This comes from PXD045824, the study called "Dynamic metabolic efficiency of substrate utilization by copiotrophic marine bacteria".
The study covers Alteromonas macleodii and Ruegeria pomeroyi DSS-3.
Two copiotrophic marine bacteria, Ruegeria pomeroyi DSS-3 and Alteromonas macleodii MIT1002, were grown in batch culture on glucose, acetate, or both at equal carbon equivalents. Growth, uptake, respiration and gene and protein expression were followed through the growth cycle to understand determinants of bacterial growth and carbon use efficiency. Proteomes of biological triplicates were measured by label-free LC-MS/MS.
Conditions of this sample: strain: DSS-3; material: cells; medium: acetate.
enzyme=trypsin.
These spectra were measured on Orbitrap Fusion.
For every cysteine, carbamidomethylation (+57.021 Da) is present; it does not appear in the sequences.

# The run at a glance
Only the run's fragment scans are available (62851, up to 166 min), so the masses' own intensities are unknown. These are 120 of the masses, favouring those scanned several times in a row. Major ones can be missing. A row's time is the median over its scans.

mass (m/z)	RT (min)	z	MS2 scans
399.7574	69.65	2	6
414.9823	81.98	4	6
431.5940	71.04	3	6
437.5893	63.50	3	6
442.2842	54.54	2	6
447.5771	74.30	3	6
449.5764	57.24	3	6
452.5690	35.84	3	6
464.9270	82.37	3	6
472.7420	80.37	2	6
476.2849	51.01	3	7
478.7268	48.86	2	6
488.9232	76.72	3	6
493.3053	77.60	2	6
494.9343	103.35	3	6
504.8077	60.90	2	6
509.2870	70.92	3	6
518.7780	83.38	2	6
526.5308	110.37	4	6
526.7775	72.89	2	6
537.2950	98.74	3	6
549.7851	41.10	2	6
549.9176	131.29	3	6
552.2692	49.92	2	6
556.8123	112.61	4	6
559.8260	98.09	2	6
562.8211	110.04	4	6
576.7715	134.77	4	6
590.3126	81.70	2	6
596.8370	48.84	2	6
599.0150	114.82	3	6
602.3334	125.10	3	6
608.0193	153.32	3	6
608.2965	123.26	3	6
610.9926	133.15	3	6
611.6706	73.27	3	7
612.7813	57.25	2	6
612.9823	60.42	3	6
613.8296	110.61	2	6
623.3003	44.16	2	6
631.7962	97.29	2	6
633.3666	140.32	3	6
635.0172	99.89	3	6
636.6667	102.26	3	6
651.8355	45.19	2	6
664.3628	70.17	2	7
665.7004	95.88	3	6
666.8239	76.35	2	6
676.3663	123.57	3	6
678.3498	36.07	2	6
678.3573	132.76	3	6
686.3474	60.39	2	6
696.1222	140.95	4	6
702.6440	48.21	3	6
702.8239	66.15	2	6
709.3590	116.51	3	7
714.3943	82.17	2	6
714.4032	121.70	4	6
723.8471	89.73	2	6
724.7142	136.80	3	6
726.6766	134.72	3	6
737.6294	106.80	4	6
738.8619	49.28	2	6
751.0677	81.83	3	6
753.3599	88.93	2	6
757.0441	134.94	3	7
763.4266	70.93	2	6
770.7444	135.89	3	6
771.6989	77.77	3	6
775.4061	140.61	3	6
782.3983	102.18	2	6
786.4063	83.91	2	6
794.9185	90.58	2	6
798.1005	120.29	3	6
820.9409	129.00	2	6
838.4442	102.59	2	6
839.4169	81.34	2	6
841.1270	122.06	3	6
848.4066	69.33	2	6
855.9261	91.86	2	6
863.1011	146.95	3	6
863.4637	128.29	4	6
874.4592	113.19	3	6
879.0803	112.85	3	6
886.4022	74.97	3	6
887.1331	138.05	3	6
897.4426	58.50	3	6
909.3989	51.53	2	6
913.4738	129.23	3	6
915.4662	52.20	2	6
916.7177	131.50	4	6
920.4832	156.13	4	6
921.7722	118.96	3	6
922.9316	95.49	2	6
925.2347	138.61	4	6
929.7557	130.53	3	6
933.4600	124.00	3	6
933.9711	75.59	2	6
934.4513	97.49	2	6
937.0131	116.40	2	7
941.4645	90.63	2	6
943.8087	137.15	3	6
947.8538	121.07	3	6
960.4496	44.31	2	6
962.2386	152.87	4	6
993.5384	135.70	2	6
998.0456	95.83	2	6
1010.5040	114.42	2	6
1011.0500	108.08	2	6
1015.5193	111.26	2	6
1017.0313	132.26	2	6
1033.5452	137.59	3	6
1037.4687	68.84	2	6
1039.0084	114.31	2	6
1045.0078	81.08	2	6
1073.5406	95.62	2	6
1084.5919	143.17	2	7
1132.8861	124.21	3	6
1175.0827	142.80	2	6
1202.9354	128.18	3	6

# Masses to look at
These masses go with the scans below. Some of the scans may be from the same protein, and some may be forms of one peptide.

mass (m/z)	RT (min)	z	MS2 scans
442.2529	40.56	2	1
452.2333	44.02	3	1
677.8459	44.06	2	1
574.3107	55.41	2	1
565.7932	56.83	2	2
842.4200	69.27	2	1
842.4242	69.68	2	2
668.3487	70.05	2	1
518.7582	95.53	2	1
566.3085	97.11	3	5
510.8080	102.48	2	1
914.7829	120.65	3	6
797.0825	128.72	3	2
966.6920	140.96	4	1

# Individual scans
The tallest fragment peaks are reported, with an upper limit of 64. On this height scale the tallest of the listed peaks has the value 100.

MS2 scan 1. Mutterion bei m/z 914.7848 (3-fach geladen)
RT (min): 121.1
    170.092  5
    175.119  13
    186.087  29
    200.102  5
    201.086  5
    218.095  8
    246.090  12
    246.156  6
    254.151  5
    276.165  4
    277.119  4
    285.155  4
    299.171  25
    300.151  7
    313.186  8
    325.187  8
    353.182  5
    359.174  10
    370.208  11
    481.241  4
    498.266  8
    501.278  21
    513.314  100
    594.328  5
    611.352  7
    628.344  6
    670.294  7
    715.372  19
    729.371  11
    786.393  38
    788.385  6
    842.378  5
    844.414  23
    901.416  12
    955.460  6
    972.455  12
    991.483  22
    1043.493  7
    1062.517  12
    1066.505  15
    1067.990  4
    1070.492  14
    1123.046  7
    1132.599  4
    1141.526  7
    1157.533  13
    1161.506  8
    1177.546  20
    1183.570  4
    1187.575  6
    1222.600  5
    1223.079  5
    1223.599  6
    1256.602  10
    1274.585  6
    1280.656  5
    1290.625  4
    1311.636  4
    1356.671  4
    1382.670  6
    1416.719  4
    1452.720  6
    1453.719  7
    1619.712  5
Proposed sequence: ANLAQIPDRWDTAIDAFESDPAVAR (99%)
Source protein: Glutamine synthetase family protein (SPO1302, Q5LTW0)
Fragment matches: y1 = 175.12; b2 = 186.09; int AQ = 200.10; y2 = 246.16; int FE = 277.12; b3 = 299.17; int LAQ = 313.19; b4-NH3 = 353.18; b4 = 370.21; b5-NH3 = 481.24; b5 = 498.27; y5 = 513.31; b6-NH3 = 594.33; b6 = 611.35; y6 = 628.34; int PDRWD = 670.29; y7 = 715.37; y8 = 844.41; y9 = 991.48; y10 = 1062.52; y19^2 = 1066.51; y20^2 = 1123.05; y11 = 1177.55; y22^2 = 1222.60; y12 = 1290.63; b13 = 1452.72; b13 M+1 = 1453.72
Likely interfering peptide: NMITGAAQMDGAILVVNAADGPMPQTR [z=3] - b2 = 246.09; y2 = 276.17; b3 = 359.17; y4 = 501.28; y6 = 729.37; y7 = 786.39; y8 = 901.42; y9 = 972.46; y10 = 1043.49; y11 = 1157.53; b12 = 1161.51; y12 = 1256.60; b13 = 1274.59

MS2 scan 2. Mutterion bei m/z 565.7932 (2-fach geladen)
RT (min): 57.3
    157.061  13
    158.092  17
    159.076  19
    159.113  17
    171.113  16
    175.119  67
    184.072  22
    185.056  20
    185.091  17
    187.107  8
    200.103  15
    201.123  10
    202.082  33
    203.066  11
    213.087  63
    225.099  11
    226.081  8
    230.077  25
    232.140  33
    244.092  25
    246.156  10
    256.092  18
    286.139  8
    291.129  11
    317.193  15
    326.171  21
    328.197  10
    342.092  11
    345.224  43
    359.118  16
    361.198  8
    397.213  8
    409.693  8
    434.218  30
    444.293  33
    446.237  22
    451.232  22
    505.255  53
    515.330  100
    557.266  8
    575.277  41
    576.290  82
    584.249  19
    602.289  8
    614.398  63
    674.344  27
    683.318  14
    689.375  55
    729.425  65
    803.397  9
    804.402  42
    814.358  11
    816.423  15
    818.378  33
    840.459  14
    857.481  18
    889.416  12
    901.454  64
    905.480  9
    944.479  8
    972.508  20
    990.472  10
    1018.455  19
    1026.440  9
Proposed sequence: ASDQDVAVLGR (99%)
Source protein: Glycosyl transferase CAP10 domain-containing protein (SPO0898, Q5LV04)
Fragment matches: y1-NH3 = 158.09; b2 = 159.08; y1 = 175.12; y2 = 232.14; b3-H2O = 256.09; int DVA = 286.14; y3-NH3 = 328.20; y3 = 345.22; int DQD = 359.12; y4 = 444.29; y5 = 515.33; y6 = 614.40; y7 = 729.43; y8-NH3 = 840.46; y8 = 857.48; y9 = 972.51
Likely interfering peptide: FGRPSASDAEVEEAAR [z=3] - y2 = 246.16; y3 = 317.19; b3 = 361.20; y4 = 446.24; y5 = 575.28; y6 = 674.34; b8 = 818.38; b9 = 889.42; b10 = 1018.46

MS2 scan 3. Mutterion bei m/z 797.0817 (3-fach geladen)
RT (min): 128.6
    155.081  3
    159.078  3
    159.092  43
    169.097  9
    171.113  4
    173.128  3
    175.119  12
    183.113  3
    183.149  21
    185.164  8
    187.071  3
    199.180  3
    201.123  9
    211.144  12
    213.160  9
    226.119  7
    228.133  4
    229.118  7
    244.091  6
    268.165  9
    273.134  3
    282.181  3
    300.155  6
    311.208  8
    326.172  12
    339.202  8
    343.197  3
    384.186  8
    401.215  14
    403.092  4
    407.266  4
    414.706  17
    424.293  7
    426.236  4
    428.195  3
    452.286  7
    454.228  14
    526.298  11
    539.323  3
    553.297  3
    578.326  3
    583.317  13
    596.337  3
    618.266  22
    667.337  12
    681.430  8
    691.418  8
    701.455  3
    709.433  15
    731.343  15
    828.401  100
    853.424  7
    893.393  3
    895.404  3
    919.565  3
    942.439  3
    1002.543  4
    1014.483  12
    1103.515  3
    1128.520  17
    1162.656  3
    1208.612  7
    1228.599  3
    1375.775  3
Proposed sequence: LGPALSGLPLDQVNWPLGCPER (99%)
Source protein: Glycosyl transferase CAP10 domain-containing protein (SPO0898, Q5LV04)
Fragment matches: int GP = 155.08; imm(W) = 159.09; int PA = 169.10; b2 = 171.11; int LS-CO = 173.13; y1 = 175.12; int LS-H2O = 183.11; int LP-CO = 183.15; int LS = 201.12; int LP = 211.14; int GPA = 226.12; int QV = 228.13; int LD = 229.12; int DQ = 244.09; b3 = 268.17; int PAL = 282.18; a4 = 311.21; int PLD = 326.17; b4 = 339.20; y3-NH3 = 384.19; y3 = 401.22; y7^2 = 414.71; a5 = 424.29; int PALSG = 426.24; int PLGC = 428.20; b5 = 452.29; int PLDQ = 454.23; b6 = 539.32; int PLDQV = 553.30; b7-H2O = 578.33; b7 = 596.34; y5 = 618.27; int PLDQVN = 667.34; b8-H2O = 691.42; y6 = 731.34; y7 = 828.40; b10 = 919.57; y8 = 1014.48; y9 = 1128.52; b12 = 1162.66

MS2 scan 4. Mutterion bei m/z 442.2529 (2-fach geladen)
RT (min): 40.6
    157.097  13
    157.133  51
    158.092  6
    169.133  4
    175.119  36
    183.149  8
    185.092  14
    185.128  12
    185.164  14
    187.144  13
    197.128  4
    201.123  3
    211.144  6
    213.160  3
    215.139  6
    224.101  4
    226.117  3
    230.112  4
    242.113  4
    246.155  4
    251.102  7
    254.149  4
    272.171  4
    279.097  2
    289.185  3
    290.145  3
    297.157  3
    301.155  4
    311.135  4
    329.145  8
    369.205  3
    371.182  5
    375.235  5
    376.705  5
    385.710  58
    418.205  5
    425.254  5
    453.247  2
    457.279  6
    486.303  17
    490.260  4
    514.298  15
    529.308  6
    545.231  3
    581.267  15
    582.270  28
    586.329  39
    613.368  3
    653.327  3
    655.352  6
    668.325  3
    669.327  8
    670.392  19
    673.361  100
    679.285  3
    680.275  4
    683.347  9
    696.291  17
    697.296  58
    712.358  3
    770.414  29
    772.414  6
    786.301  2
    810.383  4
Proposed sequence: IPSGSPVAR (99%)
Source protein: Glutamine synthetase family protein (SPO1302, Q5LTW0)
Fragment matches: int PS-CO = 157.10; y1-NH3 = 158.09; int PV-CO = 169.13; y1 = 175.12; a2 = 183.15; int PS = 185.09; int PV = 197.13; b2 = 211.14; int PSG-H2O = 224.10; int PSG = 242.11; y2 = 246.16; int PSGS = 329.15; y8-H2O^2 = 376.71; y8^2 = 385.71; y4-NH3 = 425.25; y5 = 529.31; y6 = 586.33; y7-H2O = 655.35; y7 = 673.36; y8 = 770.41
Likely interfering peptide: ITGVGPAAAK [z=2] - b2 = 215.14; y3 = 289.19; y5 = 457.28; y6 = 514.30; y7 = 613.37

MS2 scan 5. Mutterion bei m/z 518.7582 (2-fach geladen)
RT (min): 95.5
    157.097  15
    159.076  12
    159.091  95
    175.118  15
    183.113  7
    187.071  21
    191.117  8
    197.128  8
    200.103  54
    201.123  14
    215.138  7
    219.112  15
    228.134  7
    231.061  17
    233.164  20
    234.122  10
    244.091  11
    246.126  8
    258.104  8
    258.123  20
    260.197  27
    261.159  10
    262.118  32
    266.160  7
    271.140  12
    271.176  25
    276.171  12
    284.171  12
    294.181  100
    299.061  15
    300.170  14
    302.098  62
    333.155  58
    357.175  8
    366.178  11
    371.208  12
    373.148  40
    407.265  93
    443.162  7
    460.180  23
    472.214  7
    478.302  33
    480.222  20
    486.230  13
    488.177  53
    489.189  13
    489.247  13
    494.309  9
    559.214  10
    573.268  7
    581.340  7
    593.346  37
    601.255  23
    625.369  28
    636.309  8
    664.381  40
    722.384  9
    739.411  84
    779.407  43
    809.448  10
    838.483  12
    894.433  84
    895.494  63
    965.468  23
Proposed sequence: AADDAWLFK (99%)
Source protein: Glutamine synthetase family protein (SPO1302, Q5LTW0)
Fragment matches: imm(W) = 159.09; y2-H2O = 276.17; y2 = 294.18; int ADD = 302.10; int AWL = 371.21; int DAW = 373.15; y3 = 407.27; int DDAW = 488.18; y4 = 593.35; y5 = 664.38; y6 = 779.41; y7 = 894.43; y8 = 965.47
Likely interfering peptide: AAGVNFAFIK [z=2] - b3 = 200.10; y2 = 260.20; y4 = 478.30; y5 = 625.37; y6 = 739.41; y7 = 838.48

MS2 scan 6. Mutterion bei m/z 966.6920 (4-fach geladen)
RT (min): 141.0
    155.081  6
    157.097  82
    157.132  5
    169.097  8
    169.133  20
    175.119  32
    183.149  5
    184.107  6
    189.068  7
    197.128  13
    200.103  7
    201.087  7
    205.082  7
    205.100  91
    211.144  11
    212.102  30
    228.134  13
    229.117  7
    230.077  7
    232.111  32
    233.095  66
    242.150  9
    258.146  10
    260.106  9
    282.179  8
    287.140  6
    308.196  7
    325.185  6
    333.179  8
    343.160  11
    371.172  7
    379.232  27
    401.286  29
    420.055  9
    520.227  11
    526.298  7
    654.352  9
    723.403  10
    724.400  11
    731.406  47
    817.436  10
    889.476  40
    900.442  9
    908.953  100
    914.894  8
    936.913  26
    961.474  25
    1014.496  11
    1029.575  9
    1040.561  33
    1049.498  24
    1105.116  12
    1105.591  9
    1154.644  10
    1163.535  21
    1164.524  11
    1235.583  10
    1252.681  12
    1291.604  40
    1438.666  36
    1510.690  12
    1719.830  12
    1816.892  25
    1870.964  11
Proposed sequence: not identified

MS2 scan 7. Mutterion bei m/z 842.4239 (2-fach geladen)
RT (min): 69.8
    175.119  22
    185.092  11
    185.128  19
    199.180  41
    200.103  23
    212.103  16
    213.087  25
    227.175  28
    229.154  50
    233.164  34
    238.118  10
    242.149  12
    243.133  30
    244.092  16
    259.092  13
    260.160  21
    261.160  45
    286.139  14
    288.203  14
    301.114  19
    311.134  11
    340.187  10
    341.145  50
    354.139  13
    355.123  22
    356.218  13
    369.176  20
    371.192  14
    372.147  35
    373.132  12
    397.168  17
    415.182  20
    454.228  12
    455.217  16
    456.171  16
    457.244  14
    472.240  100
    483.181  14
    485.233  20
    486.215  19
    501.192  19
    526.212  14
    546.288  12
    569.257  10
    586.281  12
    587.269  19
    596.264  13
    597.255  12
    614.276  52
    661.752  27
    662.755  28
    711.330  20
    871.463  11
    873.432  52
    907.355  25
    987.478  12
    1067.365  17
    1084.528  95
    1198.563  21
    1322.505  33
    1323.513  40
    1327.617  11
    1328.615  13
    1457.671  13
Proposed sequence: LLEENPNPTEEEIR at M+1 (90%)
Source protein: Carbon monoxide dehydrogenase, small subunit (coxS-2, Q5LQT8)
Fragment matches: y1 = 175.12; a2 = 199.18; b2 = 227.18; y2 = 288.20; int ENP = 341.15; int EEN-H2O = 355.12; b3 = 356.22; int EEN = 373.13; y8-H2O^2 = 485.23; y4 = 546.29; y7 = 873.43; y8 = 987.48; y9 = 1084.53; y10 = 1198.56; y11 = 1327.62; y11 M+1 = 1328.62

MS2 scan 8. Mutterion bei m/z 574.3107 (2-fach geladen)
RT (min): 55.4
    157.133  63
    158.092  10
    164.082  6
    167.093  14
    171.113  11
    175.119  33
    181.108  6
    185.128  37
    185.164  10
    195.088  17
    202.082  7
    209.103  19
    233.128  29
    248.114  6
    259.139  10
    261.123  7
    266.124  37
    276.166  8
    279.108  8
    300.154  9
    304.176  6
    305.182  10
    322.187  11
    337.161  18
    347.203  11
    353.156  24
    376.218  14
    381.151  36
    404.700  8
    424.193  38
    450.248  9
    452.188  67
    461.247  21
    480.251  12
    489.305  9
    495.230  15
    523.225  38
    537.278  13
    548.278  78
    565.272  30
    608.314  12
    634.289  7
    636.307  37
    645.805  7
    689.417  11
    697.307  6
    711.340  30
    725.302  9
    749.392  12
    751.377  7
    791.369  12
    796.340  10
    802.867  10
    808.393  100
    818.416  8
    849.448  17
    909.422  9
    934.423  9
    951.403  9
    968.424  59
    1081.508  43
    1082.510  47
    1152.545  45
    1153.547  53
Proposed sequence: VAQCSLIASAK (90%)
Source protein: Glycosyl transferase CAP10 domain-containing protein (SPO0898, Q5LV04)
Fragment matches: b2 = 171.11; y3 = 305.18; y4 = 376.22; y9-H2O^2 = 480.25; y5 = 489.31; y7 = 689.42; y8 = 849.45
Likely interfering peptide: IADAGHAICPYSNATR [z=3] - y1 = 175.12; b2 = 185.13; y2 = 276.17; b3 = 300.15; y3 = 347.20; y4 = 461.25; y5 = 548.28; b6 = 565.27; b7 = 636.31; y6 = 711.34; b8 = 749.39; y7 = 808.39; b9 = 909.42; y8 = 968.42; y9 = 1081.51; y10 = 1152.55

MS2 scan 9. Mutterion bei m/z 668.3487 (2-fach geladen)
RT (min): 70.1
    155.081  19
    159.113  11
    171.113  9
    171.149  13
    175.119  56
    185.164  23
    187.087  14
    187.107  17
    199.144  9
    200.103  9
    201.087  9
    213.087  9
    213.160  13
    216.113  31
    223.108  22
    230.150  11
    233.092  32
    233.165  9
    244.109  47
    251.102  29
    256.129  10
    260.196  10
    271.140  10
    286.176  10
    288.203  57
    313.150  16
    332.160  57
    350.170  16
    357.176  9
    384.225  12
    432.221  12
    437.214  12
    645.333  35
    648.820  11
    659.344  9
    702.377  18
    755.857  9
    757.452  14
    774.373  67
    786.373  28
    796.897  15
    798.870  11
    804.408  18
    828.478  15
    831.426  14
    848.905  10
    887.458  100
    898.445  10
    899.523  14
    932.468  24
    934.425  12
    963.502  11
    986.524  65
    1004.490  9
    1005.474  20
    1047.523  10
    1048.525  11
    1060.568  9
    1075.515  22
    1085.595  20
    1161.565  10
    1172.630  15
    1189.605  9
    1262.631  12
Proposed sequence: YSVVIENVQER (99%)
Source protein: Glycosyl transferase CAP10 domain-containing protein (SPO0898, Q5LV04)
Fragment matches: int SV-CO = 159.11; int VV-CO = 171.15; y1 = 175.12; int VI-CO = 185.16; int SV = 187.11; int VV = 199.14; int VI = 213.16; a2 = 223.11; b2-H2O = 233.09; b2 = 251.10; int SVV = 286.18; b3-H2O = 332.16; b3 = 350.17; int IEN = 357.18; y3 = 432.22; y5 = 645.33; precursor-H2O^2 = 659.34; y6 = 774.37; y7 = 887.46; y8 = 986.52; y9 = 1085.60; y10 = 1172.63
Likely interfering peptide: GPTGVSGSVSNKTEGLEDLR [z=3] - b2 = 155.08; b3 = 256.13; y2 = 288.20; b4 = 313.15; y6 = 702.38; y7 = 831.43; y8 = 932.47; y9 = 1060.57

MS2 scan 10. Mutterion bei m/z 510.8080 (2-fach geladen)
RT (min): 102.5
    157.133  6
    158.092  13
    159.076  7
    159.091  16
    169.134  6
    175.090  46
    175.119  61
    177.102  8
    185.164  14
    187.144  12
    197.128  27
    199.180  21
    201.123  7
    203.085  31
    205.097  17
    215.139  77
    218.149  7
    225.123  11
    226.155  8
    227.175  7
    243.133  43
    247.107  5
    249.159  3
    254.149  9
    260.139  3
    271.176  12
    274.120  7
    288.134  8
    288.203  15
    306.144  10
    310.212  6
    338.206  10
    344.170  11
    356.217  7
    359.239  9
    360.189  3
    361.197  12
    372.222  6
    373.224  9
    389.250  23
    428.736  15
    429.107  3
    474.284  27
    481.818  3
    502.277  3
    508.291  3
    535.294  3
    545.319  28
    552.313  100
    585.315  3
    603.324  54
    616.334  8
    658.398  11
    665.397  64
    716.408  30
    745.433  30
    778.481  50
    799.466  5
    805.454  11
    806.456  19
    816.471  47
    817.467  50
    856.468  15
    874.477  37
Proposed sequence: ELLIYTLR (99%)
Source protein: Carbon monoxide dehydrogenase, small subunit (coxS-2, Q5LQT8)
Fragment matches: y1-NH3 = 158.09; y1 = 175.12; int LL-CO = 199.18; a2 = 215.14; b2-H2O = 225.12; int LL = 227.18; b2 = 243.13; y2-NH3 = 271.18; y2 = 288.20; b3-H2O = 338.21; b3 = 356.22; y3-NH3 = 372.22; y3 = 389.25; y4 = 552.31; y5 = 665.40; y6 = 778.48
Likely interfering peptide: FGTLEIWR [z=2] - b2 = 205.10; b3 = 306.14; y2 = 361.20; y3 = 474.28; y4 = 603.32; y5 = 716.41; y7 = 874.48

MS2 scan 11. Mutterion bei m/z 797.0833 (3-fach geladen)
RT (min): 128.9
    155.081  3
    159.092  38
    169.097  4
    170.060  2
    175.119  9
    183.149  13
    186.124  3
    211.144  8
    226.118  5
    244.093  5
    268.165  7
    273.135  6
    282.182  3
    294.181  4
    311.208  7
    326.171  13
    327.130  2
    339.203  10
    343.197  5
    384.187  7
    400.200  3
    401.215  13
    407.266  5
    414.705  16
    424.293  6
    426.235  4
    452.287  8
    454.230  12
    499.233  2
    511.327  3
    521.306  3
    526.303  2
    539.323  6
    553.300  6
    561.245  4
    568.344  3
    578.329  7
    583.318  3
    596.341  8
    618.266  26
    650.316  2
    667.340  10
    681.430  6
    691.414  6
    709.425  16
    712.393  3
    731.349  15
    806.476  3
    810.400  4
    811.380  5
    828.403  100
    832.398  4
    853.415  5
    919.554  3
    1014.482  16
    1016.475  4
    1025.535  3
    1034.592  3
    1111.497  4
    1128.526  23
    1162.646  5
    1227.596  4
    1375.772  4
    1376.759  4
Same precursor as scan 3 and at about the same time. Shared peaks include that scan's y1, y3, y5, y6, y7, y7^2, y8 and y9.
Proposed sequence: LGPALSGLPLDQVNWPLGCPER (99%)
Source protein: Glycosyl transferase CAP10 domain-containing protein (SPO0898, Q5LV04)
Fragment matches: int GP = 155.08; imm(W) = 159.09; int PA = 169.10; y1 = 175.12; int LP-CO = 183.15; int LP = 211.14; int GPA = 226.12; int DQ = 244.09; b3 = 268.17; int PAL = 282.18; a4 = 311.21; int PLD = 326.17; b4 = 339.20; y3-NH3 = 384.19; int VNW = 400.20; y3 = 401.22; y7^2 = 414.71; a5 = 424.29; int PALSG = 426.24; b5 = 452.29; int PLDQ = 454.23; y8-NH3^2 = 499.23; a6 = 511.33; b6-H2O = 521.31; b6 = 539.32; int PLDQV = 553.30; y4 = 561.25; a7 = 568.34; b7-H2O = 578.33; b7 = 596.34; y5 = 618.27; int PLDQVN = 667.34; a8 = 681.43; b8-H2O = 691.41; b8 = 709.43; y6 = 731.35; b9 = 806.48; y7-H2O = 810.40; y7-NH3 = 811.38; y7 = 828.40; y14-NH3^2 = 832.40; b10 = 919.55; y8 = 1014.48; b11 = 1034.59; y9-NH3 = 1111.50; y9 = 1128.53; b12 = 1162.65; y10 = 1227.60

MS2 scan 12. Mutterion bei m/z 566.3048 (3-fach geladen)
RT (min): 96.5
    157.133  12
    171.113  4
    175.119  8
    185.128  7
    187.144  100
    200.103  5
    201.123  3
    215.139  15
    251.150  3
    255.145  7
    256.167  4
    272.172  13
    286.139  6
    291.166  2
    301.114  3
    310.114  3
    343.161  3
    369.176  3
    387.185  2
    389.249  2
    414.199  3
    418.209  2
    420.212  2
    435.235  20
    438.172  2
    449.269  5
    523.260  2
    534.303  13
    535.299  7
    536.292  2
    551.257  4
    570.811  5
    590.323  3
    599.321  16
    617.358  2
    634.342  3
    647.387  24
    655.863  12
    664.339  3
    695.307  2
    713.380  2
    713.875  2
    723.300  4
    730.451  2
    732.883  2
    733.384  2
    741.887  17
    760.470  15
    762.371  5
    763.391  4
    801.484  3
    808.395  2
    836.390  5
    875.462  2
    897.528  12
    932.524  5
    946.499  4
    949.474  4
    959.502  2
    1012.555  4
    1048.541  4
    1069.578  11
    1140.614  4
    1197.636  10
Proposed sequence: TLGDLGAGDHLLVYPR (99%)
Source protein: Glycosyl transferase CAP10 domain-containing protein (SPO0898, Q5LV04)
Fragment matches: int LG = 171.11; y1 = 175.12; a2 = 187.14; b2 = 215.14; int HL = 251.15; y2-NH3 = 255.15; y2 = 272.17; int LGD = 286.14; int GAGD = 301.11; int GDH = 310.11; int GDLG = 343.16; b4-H2O = 369.18; b4 = 387.19; y3-NH3 = 418.21; y3 = 435.24; y7^2 = 449.27; y4 = 534.30; y10^2 = 570.81; y11^2 = 599.32; y5 = 647.39; y12^2 = 655.86; y14-H2O^2 = 732.88; y14-H2O^2 M+1 = 733.38; y14^2 = 741.89; y6 = 760.47; y7 = 897.53; y8 = 1012.56; y9 = 1069.58; y10 = 1140.61; y11 = 1197.64

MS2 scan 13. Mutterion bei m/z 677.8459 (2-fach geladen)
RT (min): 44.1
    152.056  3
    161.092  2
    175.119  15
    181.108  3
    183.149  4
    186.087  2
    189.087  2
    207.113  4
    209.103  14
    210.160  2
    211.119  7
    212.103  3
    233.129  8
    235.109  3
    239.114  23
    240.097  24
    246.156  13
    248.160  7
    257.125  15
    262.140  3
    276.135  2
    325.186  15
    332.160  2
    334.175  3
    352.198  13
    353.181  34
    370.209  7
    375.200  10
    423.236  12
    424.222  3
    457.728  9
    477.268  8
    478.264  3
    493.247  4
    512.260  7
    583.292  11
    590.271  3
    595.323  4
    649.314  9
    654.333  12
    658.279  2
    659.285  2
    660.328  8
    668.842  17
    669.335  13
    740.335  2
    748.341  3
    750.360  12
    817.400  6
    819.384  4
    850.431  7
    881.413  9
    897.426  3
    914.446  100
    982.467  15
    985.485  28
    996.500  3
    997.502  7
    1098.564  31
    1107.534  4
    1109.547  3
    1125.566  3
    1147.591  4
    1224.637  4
Proposed sequence: QQLAPYAAHEAR (99%)
Source protein: Glycosyl transferase CAP10 domain-containing protein (SPO0898, Q5LV04)
Fragment matches: y1 = 175.12; int AH-CO = 181.11; int YA-CO = 207.11; int AH = 209.10; int YA = 235.11; b2-H2O = 239.11; b2-NH3 = 240.10; y2 = 246.16; b2 = 257.13; int APY = 332.16; b3-H2O = 352.20; b3-NH3 = 353.18; b3 = 370.21; y3 = 375.20; b4-H2O = 423.24; b4-NH3 = 424.22; y8^2 = 457.73; y9^2 = 493.25; y4 = 512.26; y5 = 583.29; y6 = 654.33; precursor-H2O^2 = 668.84; precursor-NH3^2 = 669.34; y7 = 817.40; y8-NH3 = 897.43; y8 = 914.45; y9 = 985.49; y10 = 1098.56; b10 = 1109.55
Likely interfering peptide: KVQFVTGDTQTK [z=2] - y2 = 248.16; y4 = 477.27; y6 = 649.31; y7 = 750.36; y9 = 996.50

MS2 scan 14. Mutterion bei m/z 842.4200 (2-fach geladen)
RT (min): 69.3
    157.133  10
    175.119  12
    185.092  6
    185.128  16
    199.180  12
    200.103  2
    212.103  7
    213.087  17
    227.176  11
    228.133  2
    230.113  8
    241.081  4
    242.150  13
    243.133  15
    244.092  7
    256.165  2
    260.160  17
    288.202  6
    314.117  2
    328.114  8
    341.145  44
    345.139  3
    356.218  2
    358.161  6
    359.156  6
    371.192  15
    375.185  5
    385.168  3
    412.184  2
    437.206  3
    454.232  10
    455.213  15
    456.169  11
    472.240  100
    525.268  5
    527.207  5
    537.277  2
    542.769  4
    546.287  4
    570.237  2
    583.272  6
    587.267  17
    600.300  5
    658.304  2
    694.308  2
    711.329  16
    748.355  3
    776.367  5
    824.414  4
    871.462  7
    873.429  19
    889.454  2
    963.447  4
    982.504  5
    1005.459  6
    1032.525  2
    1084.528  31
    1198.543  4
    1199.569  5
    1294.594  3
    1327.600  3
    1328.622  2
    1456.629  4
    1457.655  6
Proposed sequence: LLEENPNPTEEEIR at M+1 (95%)
Source protein: Carbon monoxide dehydrogenase, small subunit (coxS-2, Q5LQT8)
Fragment matches: y1 = 175.12; a2 = 199.18; b2 = 227.18; y2 = 288.20; b3 = 356.22; y9^2 = 542.77; y4 = 546.29; y5-NH3 = 658.30; y6 = 776.37; y7 = 873.43; b8-H2O = 889.45; y9 = 1084.53; y11 = 1327.60

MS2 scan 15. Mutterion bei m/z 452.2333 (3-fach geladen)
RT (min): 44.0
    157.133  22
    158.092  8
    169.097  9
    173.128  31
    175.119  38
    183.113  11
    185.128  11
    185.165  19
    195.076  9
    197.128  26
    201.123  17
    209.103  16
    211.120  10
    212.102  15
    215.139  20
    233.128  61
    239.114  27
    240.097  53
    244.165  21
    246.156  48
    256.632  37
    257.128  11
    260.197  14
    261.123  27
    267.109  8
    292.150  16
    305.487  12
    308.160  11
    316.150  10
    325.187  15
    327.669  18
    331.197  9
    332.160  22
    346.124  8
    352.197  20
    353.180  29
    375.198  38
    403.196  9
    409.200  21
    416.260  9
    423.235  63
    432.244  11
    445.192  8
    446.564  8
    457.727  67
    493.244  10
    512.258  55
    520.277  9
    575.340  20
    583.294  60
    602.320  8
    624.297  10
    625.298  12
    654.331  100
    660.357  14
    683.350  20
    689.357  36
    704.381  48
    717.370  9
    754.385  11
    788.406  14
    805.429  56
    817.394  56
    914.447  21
The same neutral mass as scan 13, in a different charge state and at about the same time. Shared peaks include that scan's y3, y4, y5, y6, y7, y8, y8^2 and y9^2.
Proposed sequence: QQLAPYAAHEAR (99%)
Source protein: Glycosyl transferase CAP10 domain-containing protein (SPO0898, Q5LV04)
Fragment matches: int LA-CO = 157.13; y1-NH3 = 158.09; int AP = 169.10; y1 = 175.12; int LA = 185.13; int AH = 209.10; int PY-CO = 233.13; b2-H2O = 239.11; b2-NH3 = 240.10; y2 = 246.16; y4^2 = 256.63; int PY = 261.12; int HE = 267.11; y5^2 = 292.15; y6^2 = 327.67; int APY = 332.16; b3-H2O = 352.20; b3-NH3 = 353.18; y3 = 375.20; int APYA = 403.20; y7^2 = 409.20; b4-H2O = 423.24; y8^2 = 457.73; y9^2 = 493.24; y4 = 512.26; y5 = 583.29; y6 = 654.33; b6-H2O = 683.35; b7-H2O = 754.39; y7 = 817.39; y8 = 914.45

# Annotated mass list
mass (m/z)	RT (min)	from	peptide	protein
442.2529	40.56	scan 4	IPSGSPVAR	Glutamine synthetase family protein (Q5LTW0)
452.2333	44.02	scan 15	QQLAPYAAHEAR	Glycosyl transferase CAP10 domain-containing protein (Q5LV04)
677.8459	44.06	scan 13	QQLAPYAAHEAR	Glycosyl transferase CAP10 domain-containing protein (Q5LV04)
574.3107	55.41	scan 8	VAQCSLIASAK	Glycosyl transferase CAP10 domain-containing protein (Q5LV04)
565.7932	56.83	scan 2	ASDQDVAVLGR	Glycosyl transferase CAP10 domain-containing protein (Q5LV04)
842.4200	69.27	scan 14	LLEENPNPTEEEIR at M+1	coxS-2
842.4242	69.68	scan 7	LLEENPNPTEEEIR at M+1	coxS-2
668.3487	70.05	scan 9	YSVVIENVQER	Glycosyl transferase CAP10 domain-containing protein (Q5LV04)
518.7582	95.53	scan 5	AADDAWLFK	Glutamine synthetase family protein (Q5LTW0)
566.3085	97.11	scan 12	TLGDLGAGDHLLVYPR	Glycosyl transferase CAP10 domain-containing protein (Q5LV04)
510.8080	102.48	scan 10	ELLIYTLR	coxS-2
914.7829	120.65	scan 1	ANLAQIPDRWDTAIDAFESDPAVAR	Glutamine synthetase family protein (Q5LTW0)
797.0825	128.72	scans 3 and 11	LGPALSGLPLDQVNWPLGCPER	Glycosyl transferase CAP10 domain-containing protein (Q5LV04)
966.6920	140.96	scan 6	unlabelled	-

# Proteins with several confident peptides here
- Scans 1, 4 and 5: 3 peptides of Glutamine synthetase family protein (SPO1302, Q5LTW0). These scans cover residues 218-226, 332-340 and 385-409 of its 446 residues.
- Scans 2, 3, 8, 9, 11, 12, 13 and 15: 6 peptides of Glycosyl transferase CAP10 domain-containing protein (SPO0898, Q5LV04). These scans cover residues 15-36, 41-56, 134-144, 162-172, 189-199 and 266-277 of its 286 residues.
- Scans 7, 10 and 14: 2 peptides of Carbon monoxide dehydrogenase, small subunit (coxS-2, Q5LQT8). These scans cover residues 24-31 and 116-129 of its 164 residues.